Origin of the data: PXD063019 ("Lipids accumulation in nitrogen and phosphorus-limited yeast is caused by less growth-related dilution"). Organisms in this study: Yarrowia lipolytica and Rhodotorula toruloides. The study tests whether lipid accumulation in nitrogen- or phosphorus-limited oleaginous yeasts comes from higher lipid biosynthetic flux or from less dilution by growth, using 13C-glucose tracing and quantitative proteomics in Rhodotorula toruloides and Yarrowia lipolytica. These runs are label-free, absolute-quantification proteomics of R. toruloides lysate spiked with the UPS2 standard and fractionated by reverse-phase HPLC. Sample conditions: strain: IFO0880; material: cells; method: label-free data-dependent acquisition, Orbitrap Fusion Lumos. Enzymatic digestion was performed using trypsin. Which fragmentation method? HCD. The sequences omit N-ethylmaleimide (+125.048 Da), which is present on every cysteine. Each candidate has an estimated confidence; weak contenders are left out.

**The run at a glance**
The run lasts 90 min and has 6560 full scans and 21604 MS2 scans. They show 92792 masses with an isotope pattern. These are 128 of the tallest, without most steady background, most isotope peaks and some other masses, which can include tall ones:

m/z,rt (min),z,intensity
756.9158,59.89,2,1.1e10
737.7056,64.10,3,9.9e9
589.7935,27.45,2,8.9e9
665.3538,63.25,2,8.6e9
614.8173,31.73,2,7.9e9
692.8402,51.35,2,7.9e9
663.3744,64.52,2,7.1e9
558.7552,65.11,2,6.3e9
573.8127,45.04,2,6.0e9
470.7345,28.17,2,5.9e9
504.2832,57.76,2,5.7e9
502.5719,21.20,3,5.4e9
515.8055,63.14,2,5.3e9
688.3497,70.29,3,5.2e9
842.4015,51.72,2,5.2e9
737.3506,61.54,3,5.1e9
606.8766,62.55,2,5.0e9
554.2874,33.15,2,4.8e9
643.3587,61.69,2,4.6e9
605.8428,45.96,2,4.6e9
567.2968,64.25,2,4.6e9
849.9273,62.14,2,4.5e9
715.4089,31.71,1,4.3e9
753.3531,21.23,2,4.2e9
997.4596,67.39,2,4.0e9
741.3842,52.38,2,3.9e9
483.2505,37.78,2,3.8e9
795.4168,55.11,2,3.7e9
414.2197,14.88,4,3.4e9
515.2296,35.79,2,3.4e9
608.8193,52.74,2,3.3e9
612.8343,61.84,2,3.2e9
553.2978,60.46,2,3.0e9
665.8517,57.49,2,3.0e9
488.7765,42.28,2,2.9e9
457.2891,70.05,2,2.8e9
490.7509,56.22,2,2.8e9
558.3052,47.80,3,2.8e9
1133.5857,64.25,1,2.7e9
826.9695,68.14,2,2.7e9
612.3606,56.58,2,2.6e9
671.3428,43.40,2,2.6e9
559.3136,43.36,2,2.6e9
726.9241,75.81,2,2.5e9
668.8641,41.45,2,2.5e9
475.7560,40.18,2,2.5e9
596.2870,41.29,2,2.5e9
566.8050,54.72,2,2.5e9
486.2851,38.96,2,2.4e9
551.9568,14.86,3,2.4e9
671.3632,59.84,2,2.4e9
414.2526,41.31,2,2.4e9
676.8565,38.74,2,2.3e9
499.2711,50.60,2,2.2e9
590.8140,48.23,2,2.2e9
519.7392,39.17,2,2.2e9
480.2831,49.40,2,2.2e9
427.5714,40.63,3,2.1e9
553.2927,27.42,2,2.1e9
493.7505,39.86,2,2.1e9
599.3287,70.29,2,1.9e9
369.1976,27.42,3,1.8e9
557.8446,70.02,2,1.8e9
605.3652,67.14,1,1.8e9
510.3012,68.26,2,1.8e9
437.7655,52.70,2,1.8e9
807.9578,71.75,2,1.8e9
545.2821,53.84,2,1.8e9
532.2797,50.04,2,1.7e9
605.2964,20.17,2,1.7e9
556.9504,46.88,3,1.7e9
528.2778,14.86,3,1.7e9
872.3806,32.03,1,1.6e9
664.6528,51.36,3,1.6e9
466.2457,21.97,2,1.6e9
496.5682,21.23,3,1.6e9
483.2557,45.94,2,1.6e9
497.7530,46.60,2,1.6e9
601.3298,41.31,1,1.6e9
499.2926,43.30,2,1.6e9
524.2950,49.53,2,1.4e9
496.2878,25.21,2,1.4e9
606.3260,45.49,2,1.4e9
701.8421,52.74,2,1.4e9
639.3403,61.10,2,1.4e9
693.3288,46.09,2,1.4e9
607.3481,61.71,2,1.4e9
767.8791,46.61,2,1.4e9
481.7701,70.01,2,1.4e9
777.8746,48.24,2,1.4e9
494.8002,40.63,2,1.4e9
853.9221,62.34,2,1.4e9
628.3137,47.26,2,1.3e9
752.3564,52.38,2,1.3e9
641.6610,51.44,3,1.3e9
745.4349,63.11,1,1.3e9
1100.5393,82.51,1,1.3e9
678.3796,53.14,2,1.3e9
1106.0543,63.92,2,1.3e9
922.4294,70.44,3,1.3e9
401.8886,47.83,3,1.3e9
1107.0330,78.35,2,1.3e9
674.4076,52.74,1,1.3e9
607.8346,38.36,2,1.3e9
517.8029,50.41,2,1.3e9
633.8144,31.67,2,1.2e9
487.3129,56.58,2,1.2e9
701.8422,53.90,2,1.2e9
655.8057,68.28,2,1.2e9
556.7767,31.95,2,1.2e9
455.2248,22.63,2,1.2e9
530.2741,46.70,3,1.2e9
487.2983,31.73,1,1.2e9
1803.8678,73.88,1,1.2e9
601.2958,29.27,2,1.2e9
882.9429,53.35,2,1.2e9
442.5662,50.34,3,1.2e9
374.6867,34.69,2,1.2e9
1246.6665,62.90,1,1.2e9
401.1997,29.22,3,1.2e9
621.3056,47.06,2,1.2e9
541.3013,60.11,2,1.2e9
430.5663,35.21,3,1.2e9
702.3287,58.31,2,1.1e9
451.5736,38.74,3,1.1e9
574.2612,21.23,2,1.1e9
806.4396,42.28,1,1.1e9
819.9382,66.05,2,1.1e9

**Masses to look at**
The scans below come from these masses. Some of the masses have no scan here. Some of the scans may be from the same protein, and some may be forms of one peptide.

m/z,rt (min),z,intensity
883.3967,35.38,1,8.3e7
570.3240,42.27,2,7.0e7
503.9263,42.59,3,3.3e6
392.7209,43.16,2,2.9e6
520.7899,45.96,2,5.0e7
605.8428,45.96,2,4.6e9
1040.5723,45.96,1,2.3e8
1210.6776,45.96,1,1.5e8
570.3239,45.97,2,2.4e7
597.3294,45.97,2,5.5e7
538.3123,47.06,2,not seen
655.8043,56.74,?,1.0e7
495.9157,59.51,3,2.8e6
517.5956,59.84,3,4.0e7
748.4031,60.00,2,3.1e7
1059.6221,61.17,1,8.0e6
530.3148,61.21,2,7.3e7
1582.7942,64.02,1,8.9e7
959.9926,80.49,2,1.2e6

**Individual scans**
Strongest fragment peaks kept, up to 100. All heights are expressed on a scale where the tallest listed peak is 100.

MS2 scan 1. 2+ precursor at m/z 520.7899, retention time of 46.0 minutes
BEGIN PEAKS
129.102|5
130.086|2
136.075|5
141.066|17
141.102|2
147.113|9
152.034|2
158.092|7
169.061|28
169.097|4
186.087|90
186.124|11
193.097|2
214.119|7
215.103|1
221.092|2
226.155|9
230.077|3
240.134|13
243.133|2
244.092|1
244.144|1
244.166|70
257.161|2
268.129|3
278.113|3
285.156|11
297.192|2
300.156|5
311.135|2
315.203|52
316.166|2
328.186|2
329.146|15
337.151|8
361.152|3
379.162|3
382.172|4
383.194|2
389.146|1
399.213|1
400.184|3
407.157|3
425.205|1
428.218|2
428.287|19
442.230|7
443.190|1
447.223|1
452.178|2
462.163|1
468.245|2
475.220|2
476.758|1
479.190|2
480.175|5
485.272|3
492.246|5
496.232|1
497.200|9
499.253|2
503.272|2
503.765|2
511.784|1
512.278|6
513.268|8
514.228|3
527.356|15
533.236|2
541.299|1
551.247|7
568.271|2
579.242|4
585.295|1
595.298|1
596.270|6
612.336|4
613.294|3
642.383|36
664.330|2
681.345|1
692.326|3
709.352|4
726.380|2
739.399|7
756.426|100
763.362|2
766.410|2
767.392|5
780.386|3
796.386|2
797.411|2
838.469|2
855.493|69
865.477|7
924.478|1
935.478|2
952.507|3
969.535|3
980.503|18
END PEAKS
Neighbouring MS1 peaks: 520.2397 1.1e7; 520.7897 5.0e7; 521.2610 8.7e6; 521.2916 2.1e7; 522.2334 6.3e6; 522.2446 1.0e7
Fragment matches: {"147.113": "y1", "244.166": "y2", "315.203": "y3", "428.287": "y4", "527.356": "y5", "642.383": "y6", "756.426": "y7", "855.493": "y8", "969.535": "y9", "485.272": "y9++", "186.087": "b2", "285.156": "b3", "514.228": "b5", "613.294": "b6", "726.380": "b7", "797.411": "b8", "129.102": "y1-H2O", "130.086": "y1-NH3", "226.155": "y2-H2O", "297.192": "y3-H2O", "739.399": "y7-NH3", "838.469": "y8-NH3", "952.507": "y9-NH3", "476.758": "y9-NH3++", "169.061": "b2-NH3", "268.129": "b3-NH3", "382.172": "b4-NH3", "497.200": "b5-NH3", "596.270": "b6-NH3", "709.352": "b7-NH3", "780.386": "b8-NH3", "158.092": "a2", "257.161": "a3", "585.295": "a6", "511.784": "parent-H2O++", "512.278": "parent-NH3++", "141.102": "int AP-CO", "169.097": "int AP", "186.124": "int NV-CO", "214.119": "int NV", "215.103": "int DV", "230.077": "int ND", "328.186": "int DVI", "329.146": "int VND", "442.230": "int NDVI", "443.190": "int NVND"}
Possible peptides:
#1 ANVNDVIAPK (0.99)
Source protein: phosphopyruvate hydratase (AAT19DRAFT_9037, A0A2T0AIZ8)

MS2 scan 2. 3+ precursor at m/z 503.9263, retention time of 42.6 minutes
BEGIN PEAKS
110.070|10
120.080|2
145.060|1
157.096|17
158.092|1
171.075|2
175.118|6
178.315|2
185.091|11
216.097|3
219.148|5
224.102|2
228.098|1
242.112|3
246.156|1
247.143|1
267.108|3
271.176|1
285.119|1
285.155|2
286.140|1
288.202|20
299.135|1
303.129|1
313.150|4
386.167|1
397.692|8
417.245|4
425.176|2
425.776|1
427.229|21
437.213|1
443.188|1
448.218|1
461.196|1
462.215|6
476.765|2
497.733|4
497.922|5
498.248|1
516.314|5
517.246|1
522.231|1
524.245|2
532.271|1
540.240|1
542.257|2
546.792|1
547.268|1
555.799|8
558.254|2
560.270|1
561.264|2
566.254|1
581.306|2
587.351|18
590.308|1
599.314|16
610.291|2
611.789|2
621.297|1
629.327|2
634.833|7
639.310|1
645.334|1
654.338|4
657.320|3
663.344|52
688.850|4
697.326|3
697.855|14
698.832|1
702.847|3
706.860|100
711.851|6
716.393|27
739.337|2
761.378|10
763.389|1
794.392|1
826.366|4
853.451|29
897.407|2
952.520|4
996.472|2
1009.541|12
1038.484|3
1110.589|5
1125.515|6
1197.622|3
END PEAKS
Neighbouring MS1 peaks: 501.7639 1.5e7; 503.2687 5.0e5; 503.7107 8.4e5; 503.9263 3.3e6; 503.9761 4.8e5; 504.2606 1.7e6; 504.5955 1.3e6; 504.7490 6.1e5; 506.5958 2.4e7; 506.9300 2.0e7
Fragment matches: {"175.118": "y1", "288.202": "y2", "417.245": "y3", "516.314": "y4", "587.351": "y5", "716.393": "y6", "853.451": "y7", "427.229": "y7++", "952.520": "y8", "476.765": "y8++", "1009.541": "y9", "1110.589": "y10", "555.799": "y10++", "1197.622": "y11", "599.314": "y11++", "634.833": "y12++", "663.344": "y13++", "706.860": "y14++", "185.091": "b2", "242.112": "b3", "313.150": "b4", "558.254": "b7", "657.320": "b8", "397.692": "b9++", "462.215": "b10++", "497.733": "b11++", "547.268": "b12++", "611.789": "b13++", "158.092": "y1-NH3", "271.176": "y2-NH3", "546.792": "y10-H2O++", "590.308": "y11-H2O++", "654.338": "y13-H2O++", "697.855": "y14-H2O++", "224.102": "b3-H2O", "540.240": "b7-H2O", "639.310": "b8-H2O", "157.096": "a2", "285.155": "a4", "629.327": "a8", "497.922": "parent-H2O+++", "498.248": "parent-NH3+++", "145.060": "int SG", "216.097": "int SGA", "267.108": "int HE", "303.129": "int SGAS", "437.213": "int VHEA", "110.070": "H immonium"}
Possible peptides:
#1 PSGASTGVHEAVELR (0.99)
Source protein: phosphopyruvate hydratase (AAT19DRAFT_9037, A0A2T0AIZ8)

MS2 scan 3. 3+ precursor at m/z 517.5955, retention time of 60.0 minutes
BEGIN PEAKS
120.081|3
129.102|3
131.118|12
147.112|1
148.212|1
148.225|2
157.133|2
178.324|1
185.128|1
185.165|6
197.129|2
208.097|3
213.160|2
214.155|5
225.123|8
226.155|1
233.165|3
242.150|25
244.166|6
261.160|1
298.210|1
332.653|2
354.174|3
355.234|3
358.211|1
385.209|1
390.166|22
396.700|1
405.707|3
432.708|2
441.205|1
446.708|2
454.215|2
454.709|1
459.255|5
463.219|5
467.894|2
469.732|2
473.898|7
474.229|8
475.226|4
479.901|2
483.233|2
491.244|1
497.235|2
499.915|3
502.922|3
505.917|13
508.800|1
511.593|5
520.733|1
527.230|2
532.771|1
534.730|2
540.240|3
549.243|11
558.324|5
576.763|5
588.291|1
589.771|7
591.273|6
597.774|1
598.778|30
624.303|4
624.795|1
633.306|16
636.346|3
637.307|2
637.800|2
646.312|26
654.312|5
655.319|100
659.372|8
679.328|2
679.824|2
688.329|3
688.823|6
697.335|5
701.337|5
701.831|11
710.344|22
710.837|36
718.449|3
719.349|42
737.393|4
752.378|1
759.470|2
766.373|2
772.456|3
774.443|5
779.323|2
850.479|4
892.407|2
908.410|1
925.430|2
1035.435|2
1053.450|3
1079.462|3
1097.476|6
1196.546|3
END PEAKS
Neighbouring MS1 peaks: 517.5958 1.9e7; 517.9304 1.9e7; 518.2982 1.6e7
Fragment matches: {"147.112": "y1", "244.166": "y2", "358.211": "y3", "459.255": "y4", "558.324": "y5", "659.372": "y6", "772.456": "y7", "925.430": "y8", "463.219": "y8++", "520.733": "y9++", "1097.476": "y10", "549.243": "y10++", "1196.546": "y11", "598.778": "y11++", "655.319": "y12++", "719.349": "y13++", "479.901": "y13+++", "242.150": "b2", "355.234": "b3", "779.323": "b7", "892.407": "b8", "129.102": "y1-H2O", "226.155": "y2-H2O", "908.410": "y8-NH3", "454.215": "y8-H2O++", "454.709": "y8-NH3++", "1079.462": "y10-H2O", "540.240": "y10-H2O++", "589.771": "y11-H2O++", "646.312": "y12-H2O++", "710.344": "y13-H2O++", "710.837": "y13-NH3++", "225.123": "b2-NH3", "214.155": "a2", "511.593": "parent-H2O+++", "185.165": "int IV-CO", "213.160": "int IV", "385.209": "int IVGD"}
Possible peptides:
#1 IQIVGDDLTVTNPK and a calcium ion in place of two protons (+37.947 Da), position not fixed by the fragments (0.90)
Source protein: phosphopyruvate hydratase (AAT19DRAFT_9037, A0A2T0AIZ8)

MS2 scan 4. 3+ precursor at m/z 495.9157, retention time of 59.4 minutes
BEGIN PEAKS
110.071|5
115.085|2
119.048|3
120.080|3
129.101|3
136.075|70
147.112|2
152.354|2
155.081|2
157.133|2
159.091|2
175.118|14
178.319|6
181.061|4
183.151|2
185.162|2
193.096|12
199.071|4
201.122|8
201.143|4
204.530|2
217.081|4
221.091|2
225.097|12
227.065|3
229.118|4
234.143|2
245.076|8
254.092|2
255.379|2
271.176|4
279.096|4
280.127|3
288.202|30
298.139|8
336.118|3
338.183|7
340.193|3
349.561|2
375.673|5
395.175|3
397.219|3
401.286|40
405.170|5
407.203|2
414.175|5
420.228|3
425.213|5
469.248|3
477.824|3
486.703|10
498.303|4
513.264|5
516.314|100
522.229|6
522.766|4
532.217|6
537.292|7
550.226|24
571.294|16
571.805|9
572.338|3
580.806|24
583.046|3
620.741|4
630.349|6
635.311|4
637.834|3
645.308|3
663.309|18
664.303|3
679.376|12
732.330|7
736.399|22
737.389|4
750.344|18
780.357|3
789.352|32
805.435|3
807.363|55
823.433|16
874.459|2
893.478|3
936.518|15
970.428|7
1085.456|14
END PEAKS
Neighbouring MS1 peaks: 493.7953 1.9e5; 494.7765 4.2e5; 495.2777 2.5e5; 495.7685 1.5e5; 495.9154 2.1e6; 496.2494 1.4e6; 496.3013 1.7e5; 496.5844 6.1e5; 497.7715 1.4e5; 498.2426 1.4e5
Fragment matches: nothing assigned
Possible peptides: none found

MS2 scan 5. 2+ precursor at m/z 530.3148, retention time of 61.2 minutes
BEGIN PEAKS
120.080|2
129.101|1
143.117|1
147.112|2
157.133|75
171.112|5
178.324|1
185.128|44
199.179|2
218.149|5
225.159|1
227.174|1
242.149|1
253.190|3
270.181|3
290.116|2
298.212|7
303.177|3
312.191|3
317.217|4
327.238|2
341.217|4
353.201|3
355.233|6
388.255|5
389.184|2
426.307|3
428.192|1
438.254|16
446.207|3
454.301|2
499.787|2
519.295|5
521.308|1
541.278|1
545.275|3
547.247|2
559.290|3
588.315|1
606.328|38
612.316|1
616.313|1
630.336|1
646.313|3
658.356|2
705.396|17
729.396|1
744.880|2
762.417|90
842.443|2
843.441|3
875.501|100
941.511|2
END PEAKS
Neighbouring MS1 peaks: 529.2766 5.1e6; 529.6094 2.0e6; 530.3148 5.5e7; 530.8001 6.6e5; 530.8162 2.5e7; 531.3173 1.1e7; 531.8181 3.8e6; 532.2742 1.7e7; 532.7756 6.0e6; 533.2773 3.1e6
Fragment matches: {"147.112": "y1", "218.149": "y2", "317.217": "y3", "388.255": "y4", "519.295": "y5", "606.328": "y6", "705.396": "y7", "353.201": "y7++", "762.417": "y8", "875.501": "y9", "438.254": "y9++", "185.128": "b2", "298.212": "b3", "355.233": "b4", "454.301": "b5", "129.101": "y1-H2O", "588.315": "y6-H2O", "157.133": "a2", "327.238": "a4", "426.307": "a5", "521.308": "parent-H2O++", "143.117": "int LG-CO", "171.112": "int LG", "199.179": "int IL-CO", "227.174": "int IL", "242.149": "int AVA", "270.181": "int LGV", "290.116": "int SMA", "389.184": "int VSMA"}
Possible peptides:
#1 AILGVSMAVAK (0.99)
Source protein: phosphopyruvate hydratase (AAT19DRAFT_9037, A0A2T0AIZ8)

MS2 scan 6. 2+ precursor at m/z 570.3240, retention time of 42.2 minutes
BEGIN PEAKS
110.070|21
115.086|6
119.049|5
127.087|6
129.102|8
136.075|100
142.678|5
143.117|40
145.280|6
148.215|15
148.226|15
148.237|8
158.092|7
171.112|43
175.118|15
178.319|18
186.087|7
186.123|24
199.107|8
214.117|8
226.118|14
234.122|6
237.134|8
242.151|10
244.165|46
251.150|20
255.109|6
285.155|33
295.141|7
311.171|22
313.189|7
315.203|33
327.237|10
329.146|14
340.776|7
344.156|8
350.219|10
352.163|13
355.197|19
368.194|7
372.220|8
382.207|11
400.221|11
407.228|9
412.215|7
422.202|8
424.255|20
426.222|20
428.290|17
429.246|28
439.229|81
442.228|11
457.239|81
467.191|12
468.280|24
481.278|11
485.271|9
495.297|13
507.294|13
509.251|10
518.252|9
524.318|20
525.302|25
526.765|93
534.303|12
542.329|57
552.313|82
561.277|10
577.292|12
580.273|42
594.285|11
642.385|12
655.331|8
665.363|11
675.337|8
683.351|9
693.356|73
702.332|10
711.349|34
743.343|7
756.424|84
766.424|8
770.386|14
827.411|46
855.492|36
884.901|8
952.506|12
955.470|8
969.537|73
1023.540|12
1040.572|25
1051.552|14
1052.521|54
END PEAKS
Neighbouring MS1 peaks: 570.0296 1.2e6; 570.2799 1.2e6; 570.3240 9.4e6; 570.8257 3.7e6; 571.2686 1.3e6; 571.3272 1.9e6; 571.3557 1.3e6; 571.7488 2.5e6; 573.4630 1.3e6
Compared with scan 1, the neutral mass is about 99.07 Da heavier. The peaks in common include scan 1's y2, y3, y4, y6, y7, y8, y9 and y9++. Shifted by that mass: that scan's b2 to 285.155 (b3 here).
Fragment matches: {"244.165": "y2", "315.203": "y3", "428.290": "y4", "642.385": "y6", "756.424": "y7", "855.492": "y8", "969.537": "y9", "485.271": "y9++", "1040.572": "y10", "171.112": "b2", "285.155": "b3", "129.102": "y1-H2O", "952.506": "y9-NH3", "1023.540": "y10-NH3", "143.117": "a2", "329.146": "int VND", "442.228": "int NDVI"}
Possible peptides:
#1 VANVNDVIAPK (0.99)
Source protein: phosphopyruvate hydratase (AAT19DRAFT_9037, A0A2T0AIZ8)

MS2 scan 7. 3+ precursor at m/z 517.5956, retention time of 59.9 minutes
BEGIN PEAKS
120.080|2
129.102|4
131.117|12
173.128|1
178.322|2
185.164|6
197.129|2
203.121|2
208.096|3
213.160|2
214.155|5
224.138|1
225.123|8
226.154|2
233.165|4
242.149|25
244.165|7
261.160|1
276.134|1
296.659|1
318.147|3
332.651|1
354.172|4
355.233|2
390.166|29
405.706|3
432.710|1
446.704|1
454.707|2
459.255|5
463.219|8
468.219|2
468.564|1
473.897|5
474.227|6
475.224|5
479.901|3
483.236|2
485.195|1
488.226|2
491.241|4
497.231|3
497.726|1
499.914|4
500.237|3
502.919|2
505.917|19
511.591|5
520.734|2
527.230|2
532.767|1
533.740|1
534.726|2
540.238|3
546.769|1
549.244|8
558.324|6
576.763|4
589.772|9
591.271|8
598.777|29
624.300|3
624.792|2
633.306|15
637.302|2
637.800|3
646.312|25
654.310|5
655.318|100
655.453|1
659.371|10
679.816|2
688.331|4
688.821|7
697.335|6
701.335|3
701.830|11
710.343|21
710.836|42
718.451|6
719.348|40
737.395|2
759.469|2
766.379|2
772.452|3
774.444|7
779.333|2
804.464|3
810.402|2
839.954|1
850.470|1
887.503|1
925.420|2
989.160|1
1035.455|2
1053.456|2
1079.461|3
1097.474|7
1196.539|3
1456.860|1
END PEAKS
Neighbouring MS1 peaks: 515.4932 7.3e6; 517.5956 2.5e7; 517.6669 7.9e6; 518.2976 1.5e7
Same precursor as scan 3 and at about the same time. Shared peaks include scan 3's y9++, y10, y10++, y11, y11++, y12++, y13++ and y13+++.
Fragment matches: {"244.165": "y2", "459.255": "y4", "558.324": "y5", "659.371": "y6", "772.452": "y7", "925.420": "y8", "463.219": "y8++", "520.734": "y9++", "1097.474": "y10", "549.244": "y10++", "1196.539": "y11", "598.777": "y11++", "655.318": "y12++", "719.348": "y13++", "479.901": "y13+++", "242.149": "b2", "355.233": "b3", "129.102": "y1-H2O", "226.154": "y2-H2O", "454.707": "y8-NH3++", "1079.461": "y10-H2O", "540.238": "y10-H2O++", "589.772": "y11-H2O++", "646.312": "y12-H2O++", "710.343": "y13-H2O++", "710.836": "y13-NH3++", "224.138": "b2-H2O", "225.123": "b2-NH3", "214.155": "a2", "511.591": "parent-H2O+++", "185.164": "int IV-CO", "213.160": "int IV"}
Possible peptides:
#1 IQIVGDDLTVTNPK + a calcium ion in place of two protons (+37.947 Da) (site open) (0.90)
Source protein: phosphopyruvate hydratase (AAT19DRAFT_9037, A0A2T0AIZ8)

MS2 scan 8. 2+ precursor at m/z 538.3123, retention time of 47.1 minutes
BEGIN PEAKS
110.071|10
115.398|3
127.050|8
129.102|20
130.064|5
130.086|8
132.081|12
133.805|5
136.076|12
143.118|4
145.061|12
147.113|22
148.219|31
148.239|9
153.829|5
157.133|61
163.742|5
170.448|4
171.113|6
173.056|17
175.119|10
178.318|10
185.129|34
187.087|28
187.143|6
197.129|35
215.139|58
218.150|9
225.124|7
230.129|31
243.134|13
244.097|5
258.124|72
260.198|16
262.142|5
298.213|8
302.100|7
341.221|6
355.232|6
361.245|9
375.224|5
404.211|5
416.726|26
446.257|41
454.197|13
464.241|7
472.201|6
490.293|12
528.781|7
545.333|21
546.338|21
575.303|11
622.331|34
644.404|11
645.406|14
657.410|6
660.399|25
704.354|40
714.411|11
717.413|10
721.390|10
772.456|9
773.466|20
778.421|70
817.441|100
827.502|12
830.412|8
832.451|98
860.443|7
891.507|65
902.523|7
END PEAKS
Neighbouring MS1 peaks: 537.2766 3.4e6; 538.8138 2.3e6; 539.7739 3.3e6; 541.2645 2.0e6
Compared with scan 5, this peptide measures about 16.00 Da heavier. The peaks in common include that scan's b2, b3, b4, y1 and y2. Moved by the same mass, divided by the ion's charge: that scan's y6 to 622.331, y7 to 721.390, y8 to 778.421, y9 to 891.507, y9++ to 446.257.
Fragment matches: {"147.113": "y1", "218.150": "y2", "622.331": "y6", "721.390": "y7", "778.421": "y8", "891.507": "y9", "446.257": "y9++", "185.129": "b2", "298.213": "b3", "355.232": "b4", "129.102": "y1-H2O", "130.086": "y1-NH3", "704.354": "y7-NH3", "714.411": "y8-CH4SO", "827.502": "y9-CH4SO", "157.133": "a2"}
Possible peptides:
#1 AILGVSM(+15.99)AVAK (0.99)
Source protein: phosphopyruvate hydratase (AAT19DRAFT_9037, A0A2T0AIZ8)

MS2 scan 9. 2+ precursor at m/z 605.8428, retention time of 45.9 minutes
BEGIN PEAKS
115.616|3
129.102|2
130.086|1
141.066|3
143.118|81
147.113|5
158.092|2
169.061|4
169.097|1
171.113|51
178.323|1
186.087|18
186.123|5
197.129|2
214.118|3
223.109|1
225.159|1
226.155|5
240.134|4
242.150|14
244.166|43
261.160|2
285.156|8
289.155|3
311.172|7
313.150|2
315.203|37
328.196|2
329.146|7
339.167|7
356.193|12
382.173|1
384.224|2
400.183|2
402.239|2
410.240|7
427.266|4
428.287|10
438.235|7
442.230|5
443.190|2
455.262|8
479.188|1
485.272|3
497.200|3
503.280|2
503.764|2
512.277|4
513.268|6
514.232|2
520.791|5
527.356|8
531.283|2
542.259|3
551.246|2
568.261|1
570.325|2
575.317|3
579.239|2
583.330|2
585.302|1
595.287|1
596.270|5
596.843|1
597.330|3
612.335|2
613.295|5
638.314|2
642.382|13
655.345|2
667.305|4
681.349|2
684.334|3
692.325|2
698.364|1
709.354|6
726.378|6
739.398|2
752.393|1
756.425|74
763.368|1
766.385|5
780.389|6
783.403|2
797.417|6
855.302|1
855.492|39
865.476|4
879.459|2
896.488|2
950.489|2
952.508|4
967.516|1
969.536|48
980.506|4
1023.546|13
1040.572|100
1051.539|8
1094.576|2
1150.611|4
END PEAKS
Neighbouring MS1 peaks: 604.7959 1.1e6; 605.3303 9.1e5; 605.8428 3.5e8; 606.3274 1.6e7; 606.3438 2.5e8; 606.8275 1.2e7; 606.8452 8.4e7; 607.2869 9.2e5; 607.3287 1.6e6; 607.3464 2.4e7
Relative to scan 6, the neutral mass is about 71.04 Da heavier. Shared peaks include scan 6's y3, y4, y6, y7, y8, y9, y9++ and y10. Moved by the same mass: that scan's b2 to 242.150 (b3 here), b3 to 356.193 (b4 here).
Fragment matches: {"147.113": "y1", "244.166": "y2", "315.203": "y3", "428.287": "y4", "527.356": "y5", "642.382": "y6", "756.425": "y7", "855.492": "y8", "969.536": "y9", "485.272": "y9++", "1040.572": "y10", "520.791": "y10++", "570.325": "y11++", "171.113": "b2", "242.150": "b3", "356.193": "b4", "455.262": "b5", "684.334": "b7", "783.403": "b8", "896.488": "b9", "967.516": "b10", "129.102": "y1-H2O", "130.086": "y1-NH3", "226.155": "y2-H2O", "739.398": "y7-NH3", "952.508": "y9-NH3", "1023.546": "y10-NH3", "512.277": "y10-NH3++", "339.167": "b4-NH3", "438.235": "b5-NH3", "667.305": "b7-NH3", "879.459": "b9-NH3", "950.489": "b10-NH3", "143.118": "a2", "328.196": "a4", "427.266": "a5", "596.843": "parent-H2O++", "597.330": "parent-NH3++", "158.092": "int AN-CO", "169.097": "int AP", "186.087": "int AN", "186.123": "int NV-CO", "214.118": "int NV", "285.156": "int VAN", "329.146": "int VND", "384.224": "int VANV", "442.230": "int NDVI", "443.190": "int NVND"}
Possible peptides:
#1 AVANVNDVIAPK (0.99)
Source protein: phosphopyruvate hydratase (AAT19DRAFT_9037, A0A2T0AIZ8)

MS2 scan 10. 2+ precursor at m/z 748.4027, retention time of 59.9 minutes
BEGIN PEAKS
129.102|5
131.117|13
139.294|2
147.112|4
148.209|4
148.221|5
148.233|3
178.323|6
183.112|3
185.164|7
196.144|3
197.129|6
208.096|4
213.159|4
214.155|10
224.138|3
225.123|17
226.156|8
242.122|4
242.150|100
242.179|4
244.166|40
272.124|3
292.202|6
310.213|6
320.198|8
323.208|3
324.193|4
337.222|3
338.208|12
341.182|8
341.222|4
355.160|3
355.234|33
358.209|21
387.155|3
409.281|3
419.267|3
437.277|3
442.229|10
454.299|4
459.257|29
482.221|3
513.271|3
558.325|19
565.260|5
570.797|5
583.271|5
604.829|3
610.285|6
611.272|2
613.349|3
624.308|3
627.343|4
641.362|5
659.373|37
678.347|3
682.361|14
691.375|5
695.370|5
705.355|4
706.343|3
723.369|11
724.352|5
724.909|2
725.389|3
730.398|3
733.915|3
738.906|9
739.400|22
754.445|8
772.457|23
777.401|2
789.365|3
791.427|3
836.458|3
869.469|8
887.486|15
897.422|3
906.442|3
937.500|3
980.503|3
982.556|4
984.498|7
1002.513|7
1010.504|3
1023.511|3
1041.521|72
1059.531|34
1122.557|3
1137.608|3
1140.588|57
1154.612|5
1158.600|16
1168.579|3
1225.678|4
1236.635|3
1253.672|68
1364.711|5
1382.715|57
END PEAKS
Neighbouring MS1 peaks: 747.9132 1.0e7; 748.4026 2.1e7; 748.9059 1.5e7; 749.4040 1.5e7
Fragment matches: {"147.112": "y1", "244.166": "y2", "358.209": "y3", "459.257": "y4", "558.325": "y5", "659.373": "y6", "772.457": "y7", "887.486": "y8", "1002.513": "y9", "1059.531": "y10", "1158.600": "y11", "1382.715": "y13", "225.123": "b2", "338.208": "b3", "437.277": "b4", "724.352": "b7", "129.102": "y1-H2O", "226.156": "y2-H2O", "341.182": "y3-NH3", "442.229": "y4-NH3", "641.362": "y6-H2O", "754.445": "y7-H2O", "869.469": "y8-H2O", "984.498": "y9-H2O", "1041.521": "y10-H2O", "1140.588": "y11-H2O", "570.797": "y11-H2O++", "1253.672": "y12-H2O", "627.343": "y12-H2O++", "1364.711": "y13-H2O", "208.096": "b2-NH3", "320.198": "b3-H2O", "419.267": "b4-H2O", "706.343": "b7-H2O", "197.129": "a2", "310.213": "a3", "409.281": "a4", "739.400": "parent-H2O++", "185.164": "int IV-CO", "213.159": "int IV", "272.124": "int VGD", "324.193": "int Q(-17.03)IV"}
Possible peptides:
#1 IQ(-17.03)IVGDDLTVTNPK (0.30)
Source protein: phosphopyruvate hydratase (AAT19DRAFT_9037, A0A2T0AIZ8), if the peptide is right

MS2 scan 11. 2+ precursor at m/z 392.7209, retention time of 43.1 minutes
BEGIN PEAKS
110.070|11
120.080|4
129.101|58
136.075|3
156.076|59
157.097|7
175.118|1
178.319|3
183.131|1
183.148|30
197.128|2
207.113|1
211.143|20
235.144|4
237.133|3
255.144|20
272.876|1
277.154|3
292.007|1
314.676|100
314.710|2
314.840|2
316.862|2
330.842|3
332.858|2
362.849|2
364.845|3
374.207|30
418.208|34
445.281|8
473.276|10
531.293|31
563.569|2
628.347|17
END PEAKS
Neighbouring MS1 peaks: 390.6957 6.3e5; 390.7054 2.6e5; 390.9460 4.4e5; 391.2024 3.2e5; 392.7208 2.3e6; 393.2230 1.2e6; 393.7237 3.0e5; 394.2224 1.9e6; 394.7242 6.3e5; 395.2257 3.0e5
Fragment matches: {"156.076": "y1", "255.144": "y2", "418.208": "y3", "531.293": "y4", "628.347": "y5", "314.676": "y5++", "157.097": "b2", "237.133": "y2-H2O", "129.101": "a2", "183.148": "int PL-CO", "197.128": "int VP", "211.143": "int PL", "277.154": "int LY", "374.207": "int PLY", "473.276": "int VPLY", "110.070": "H immonium", "136.075": "Y immonium"}
Possible peptides:
#1 GVPLYVH (0.99)
Source protein: phosphopyruvate hydratase (AAT19DRAFT_9037, A0A2T0AIZ8)

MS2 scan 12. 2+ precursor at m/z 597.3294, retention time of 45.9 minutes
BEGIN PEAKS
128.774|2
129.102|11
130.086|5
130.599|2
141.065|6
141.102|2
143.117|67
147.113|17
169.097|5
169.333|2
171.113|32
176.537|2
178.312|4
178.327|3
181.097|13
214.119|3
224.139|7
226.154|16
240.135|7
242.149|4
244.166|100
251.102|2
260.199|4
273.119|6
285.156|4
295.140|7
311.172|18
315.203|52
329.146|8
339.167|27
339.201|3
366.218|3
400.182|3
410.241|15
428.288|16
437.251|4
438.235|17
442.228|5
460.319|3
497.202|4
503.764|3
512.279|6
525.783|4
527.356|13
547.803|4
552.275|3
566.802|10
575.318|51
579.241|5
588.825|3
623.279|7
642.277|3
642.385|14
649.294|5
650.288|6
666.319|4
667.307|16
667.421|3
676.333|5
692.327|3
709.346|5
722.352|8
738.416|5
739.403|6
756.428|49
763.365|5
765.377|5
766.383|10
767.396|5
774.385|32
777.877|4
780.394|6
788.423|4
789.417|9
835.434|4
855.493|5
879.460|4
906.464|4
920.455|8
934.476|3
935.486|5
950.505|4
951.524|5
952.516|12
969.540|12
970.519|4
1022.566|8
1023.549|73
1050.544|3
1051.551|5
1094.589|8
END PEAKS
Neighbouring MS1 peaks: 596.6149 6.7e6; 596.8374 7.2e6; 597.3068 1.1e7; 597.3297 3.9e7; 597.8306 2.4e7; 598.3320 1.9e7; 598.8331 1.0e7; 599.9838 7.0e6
Relative to scan 9, the neutral mass is about 17.03 Da lighter. The peaks in common include scan 9's y1, y2, y3, y4, y5, y6, y7 and y8. Shifted by that mass: scan 9's b4 to 339.167, b5 to 438.235, b7 to 667.307, b8 to 766.383, b9 to 879.460.
Fragment matches: {"147.113": "y1", "244.166": "y2", "315.203": "y3", "428.288": "y4", "527.356": "y5", "642.385": "y6", "756.428": "y7", "855.493": "y8", "952.516": "y9", "1023.549": "y10", "512.279": "y10++", "171.113": "b2", "242.149": "b3", "339.167": "b4", "438.235": "b5", "552.275": "b6", "667.307": "b7", "766.383": "b8", "879.460": "b9", "950.505": "b10", "129.102": "y1-H2O", "130.086": "y1-NH3", "226.154": "y2-H2O", "738.416": "y7-H2O", "739.403": "y7-NH3", "935.486": "y9-NH3", "503.764": "y10-NH3++", "224.139": "b3-H2O", "649.294": "b7-H2O", "650.288": "b7-NH3", "143.117": "a2", "311.172": "a4", "410.241": "a5", "588.825": "parent-NH3++", "141.102": "int AP-CO", "169.097": "int AP", "214.119": "int VN", "329.146": "int VND", "442.228": "int NDVI"}
Possible peptides:
#1 AVAN(-17.03)VNDVIAPK (0.75)
Source protein: phosphopyruvate hydratase (AAT19DRAFT_9037, A0A2T0AIZ8), if the peptide is right

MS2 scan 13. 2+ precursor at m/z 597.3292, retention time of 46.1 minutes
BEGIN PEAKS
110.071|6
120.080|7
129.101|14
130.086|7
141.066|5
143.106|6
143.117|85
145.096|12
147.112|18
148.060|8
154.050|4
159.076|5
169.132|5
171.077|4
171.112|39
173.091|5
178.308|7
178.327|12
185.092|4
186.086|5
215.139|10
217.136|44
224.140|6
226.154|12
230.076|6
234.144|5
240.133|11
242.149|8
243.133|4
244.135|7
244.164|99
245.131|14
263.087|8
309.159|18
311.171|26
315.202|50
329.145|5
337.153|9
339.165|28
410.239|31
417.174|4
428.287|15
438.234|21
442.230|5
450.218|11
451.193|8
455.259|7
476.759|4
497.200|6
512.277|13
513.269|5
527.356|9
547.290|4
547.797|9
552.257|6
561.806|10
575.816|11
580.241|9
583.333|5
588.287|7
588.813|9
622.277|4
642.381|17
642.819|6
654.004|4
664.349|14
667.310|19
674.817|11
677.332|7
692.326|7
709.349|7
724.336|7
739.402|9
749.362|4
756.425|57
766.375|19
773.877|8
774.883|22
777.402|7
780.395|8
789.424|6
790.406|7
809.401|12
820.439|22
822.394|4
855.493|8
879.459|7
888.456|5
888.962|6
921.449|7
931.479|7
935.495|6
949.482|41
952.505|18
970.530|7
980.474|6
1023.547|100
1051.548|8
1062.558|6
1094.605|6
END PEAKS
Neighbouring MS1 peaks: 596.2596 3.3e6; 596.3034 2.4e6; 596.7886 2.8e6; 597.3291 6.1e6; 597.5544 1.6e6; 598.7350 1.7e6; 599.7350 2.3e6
Compared with scan 9, the neutral mass is about 17.03 Da lighter. Shared peaks include scan 9's y1, y2, y3, y4, y5, y6, y7 and y8. Moved by the same mass: scan 9's b4 to 339.165, b5 to 438.234, b7 to 667.310, b8 to 766.375, b9 to 879.459.
Fragment matches: {"147.112": "y1", "244.164": "y2", "315.202": "y3", "428.287": "y4", "527.356": "y5", "642.381": "y6", "756.425": "y7", "855.493": "y8", "952.505": "y9", "476.759": "y9++", "1023.547": "y10", "512.277": "y10++", "561.806": "y11++", "171.112": "b2", "242.149": "b3", "339.165": "b4", "438.234": "b5", "667.310": "b7", "766.375": "b8", "879.459": "b9", "129.101": "y1-H2O", "130.086": "y1-NH3", "226.154": "y2-H2O", "739.402": "y7-NH3", "935.495": "y9-NH3", "224.140": "b3-H2O", "143.117": "a2", "311.171": "a4", "410.239": "a5", "588.813": "parent-NH3++", "230.076": "int ND", "329.145": "int VND", "442.230": "int NDVI"}
Possible peptides:
#1 AVAN(-17.03)VNDVIAPK (0.90)
Source protein: phosphopyruvate hydratase (AAT19DRAFT_9037, A0A2T0AIZ8)

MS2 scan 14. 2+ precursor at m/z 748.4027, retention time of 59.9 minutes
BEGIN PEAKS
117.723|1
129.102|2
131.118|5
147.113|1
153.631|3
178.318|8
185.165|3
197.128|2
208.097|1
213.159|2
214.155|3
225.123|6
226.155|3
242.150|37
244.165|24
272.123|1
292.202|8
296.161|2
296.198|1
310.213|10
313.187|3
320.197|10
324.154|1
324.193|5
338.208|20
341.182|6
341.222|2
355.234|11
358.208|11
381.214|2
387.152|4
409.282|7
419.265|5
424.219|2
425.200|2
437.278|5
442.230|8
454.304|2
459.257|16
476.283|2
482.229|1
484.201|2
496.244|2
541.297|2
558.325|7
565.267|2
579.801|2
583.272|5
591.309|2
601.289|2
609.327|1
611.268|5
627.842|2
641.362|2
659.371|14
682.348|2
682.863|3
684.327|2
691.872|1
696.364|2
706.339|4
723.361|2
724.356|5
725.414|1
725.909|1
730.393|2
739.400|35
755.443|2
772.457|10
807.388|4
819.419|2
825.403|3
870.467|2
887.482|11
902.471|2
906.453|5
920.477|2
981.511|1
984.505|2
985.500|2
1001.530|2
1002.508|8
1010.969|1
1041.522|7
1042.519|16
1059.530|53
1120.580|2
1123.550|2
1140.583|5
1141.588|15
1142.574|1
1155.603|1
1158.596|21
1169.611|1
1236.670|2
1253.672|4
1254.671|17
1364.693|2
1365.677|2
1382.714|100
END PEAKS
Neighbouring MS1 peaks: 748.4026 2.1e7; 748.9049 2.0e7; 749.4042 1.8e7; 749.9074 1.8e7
Fragment matches: nothing assigned
Possible peptides: no confident match

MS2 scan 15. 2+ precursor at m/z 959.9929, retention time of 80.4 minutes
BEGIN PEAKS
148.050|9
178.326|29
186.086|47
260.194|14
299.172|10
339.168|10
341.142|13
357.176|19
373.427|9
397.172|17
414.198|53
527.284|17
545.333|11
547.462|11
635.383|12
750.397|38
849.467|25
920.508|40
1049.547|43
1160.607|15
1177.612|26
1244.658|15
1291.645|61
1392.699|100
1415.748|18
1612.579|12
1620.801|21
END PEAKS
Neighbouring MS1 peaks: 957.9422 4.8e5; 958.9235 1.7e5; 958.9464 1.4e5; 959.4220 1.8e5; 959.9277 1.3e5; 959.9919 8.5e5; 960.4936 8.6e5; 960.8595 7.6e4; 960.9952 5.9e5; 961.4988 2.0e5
Fragment matches: {"260.194": "y2", "635.383": "y5", "750.397": "y6", "849.467": "y7", "920.508": "y8", "1049.547": "y9", "1177.612": "y10", "1291.645": "y11", "1392.699": "y12", "1620.801": "y14", "186.086": "b2", "299.172": "b3", "414.198": "b4", "527.284": "b5", "397.172": "b4-NH3"}
Possible peptides:
#1 ANLDITNQEAVDDFLIK (0.99)
Source protein: phosphopyruvate hydratase (AAT19DRAFT_9037, A0A2T0AIZ8)

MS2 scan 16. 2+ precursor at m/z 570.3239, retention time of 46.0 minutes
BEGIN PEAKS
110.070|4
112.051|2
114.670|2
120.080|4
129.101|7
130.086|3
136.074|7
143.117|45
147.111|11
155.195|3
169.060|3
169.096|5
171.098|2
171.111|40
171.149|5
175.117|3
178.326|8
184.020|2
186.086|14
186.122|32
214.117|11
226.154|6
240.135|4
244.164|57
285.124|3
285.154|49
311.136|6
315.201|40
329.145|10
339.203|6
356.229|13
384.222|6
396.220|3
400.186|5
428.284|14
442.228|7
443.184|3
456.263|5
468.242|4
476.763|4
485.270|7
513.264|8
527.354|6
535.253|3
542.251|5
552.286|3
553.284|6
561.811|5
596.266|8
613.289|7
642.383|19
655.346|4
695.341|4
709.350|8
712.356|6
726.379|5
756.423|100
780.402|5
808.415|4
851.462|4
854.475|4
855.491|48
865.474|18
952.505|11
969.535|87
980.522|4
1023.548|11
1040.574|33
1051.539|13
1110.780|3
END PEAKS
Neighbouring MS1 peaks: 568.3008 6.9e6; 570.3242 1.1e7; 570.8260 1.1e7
The same precursor as scan 6, but 4 min later. The peaks in common include that scan's y3, y4, y6, y7, y8, y9, y9++ and y10.
Fragment matches: {"147.111": "y1", "244.164": "y2", "315.201": "y3", "428.284": "y4", "527.354": "y5", "642.383": "y6", "756.423": "y7", "855.491": "y8", "969.535": "y9", "485.270": "y9++", "1040.574": "y10", "171.111": "b2", "285.154": "b3", "384.222": "b4", "613.289": "b6", "712.356": "b7", "129.101": "y1-H2O", "130.086": "y1-NH3", "226.154": "y2-H2O", "952.505": "y9-NH3", "476.763": "y9-NH3++", "1023.548": "y10-NH3", "596.266": "b6-NH3", "695.341": "b7-NH3", "808.415": "b8-NH3", "143.117": "a2", "356.229": "a4", "561.811": "parent-NH3++", "169.096": "int AP", "186.086": "int AN", "186.122": "int NV-CO", "214.117": "int NV", "329.145": "int VND", "442.228": "int NDVI", "443.184": "int NVND"}
Possible peptides:
#1 VANVNDVIAPK (0.99)
Source protein: phosphopyruvate hydratase (AAT19DRAFT_9037, A0A2T0AIZ8)

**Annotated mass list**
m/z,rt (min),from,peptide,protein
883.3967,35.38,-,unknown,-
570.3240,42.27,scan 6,VANVNDVIAPK,phosphopyruvate hydratase (A0A2T0AIZ8)
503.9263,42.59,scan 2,PSGASTGVHEAVELR,phosphopyruvate hydratase (A0A2T0AIZ8)
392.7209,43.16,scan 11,GVPLYVH,phosphopyruvate hydratase (A0A2T0AIZ8)
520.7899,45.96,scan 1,ANVNDVIAPK,phosphopyruvate hydratase (A0A2T0AIZ8)
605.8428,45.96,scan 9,AVANVNDVIAPK,phosphopyruvate hydratase (A0A2T0AIZ8)
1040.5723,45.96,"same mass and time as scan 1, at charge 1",ANVNDVIAPK,phosphopyruvate hydratase (A0A2T0AIZ8)
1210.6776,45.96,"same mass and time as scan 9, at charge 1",AVANVNDVIAPK,phosphopyruvate hydratase (A0A2T0AIZ8)
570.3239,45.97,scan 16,VANVNDVIAPK,phosphopyruvate hydratase (A0A2T0AIZ8)
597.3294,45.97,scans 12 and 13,AVAN(-17.03)VNDVIAPK,phosphopyruvate hydratase (A0A2T0AIZ8)
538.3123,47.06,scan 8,AILGVSM(+15.99)AVAK,phosphopyruvate hydratase (A0A2T0AIZ8)
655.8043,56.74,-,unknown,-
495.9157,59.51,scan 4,unknown,-
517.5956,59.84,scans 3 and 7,"IQIVGDDLTVTNPK, carrying a calcium ion in place of two protons (+37.947 Da) at an undetermined site",phosphopyruvate hydratase (A0A2T0AIZ8)
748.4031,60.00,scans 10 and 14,IQ(-17.03)IVGDDLTVTNPK (only a guess),"phosphopyruvate hydratase (A0A2T0AIZ8), if the peptide is right"
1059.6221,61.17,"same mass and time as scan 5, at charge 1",AILGVSMAVAK,phosphopyruvate hydratase (A0A2T0AIZ8)
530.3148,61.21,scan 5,AILGVSMAVAK,phosphopyruvate hydratase (A0A2T0AIZ8)
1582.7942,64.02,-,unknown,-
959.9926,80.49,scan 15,ANLDITNQEAVDDFLIK,phosphopyruvate hydratase (A0A2T0AIZ8)

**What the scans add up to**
- Scans 1, 2, 3, 5, 6, 7, 8, 9, 11, 13, 15 and 16: 8 peptides of phosphopyruvate hydratase (AAT19DRAFT_9037, A0A2T0AIZ8). These scans cover residues 63-77, 92-103, 107-123, 137-147, 154-160 and 342-355 of its 473 residues. Scans 10 and 12 may belong here too.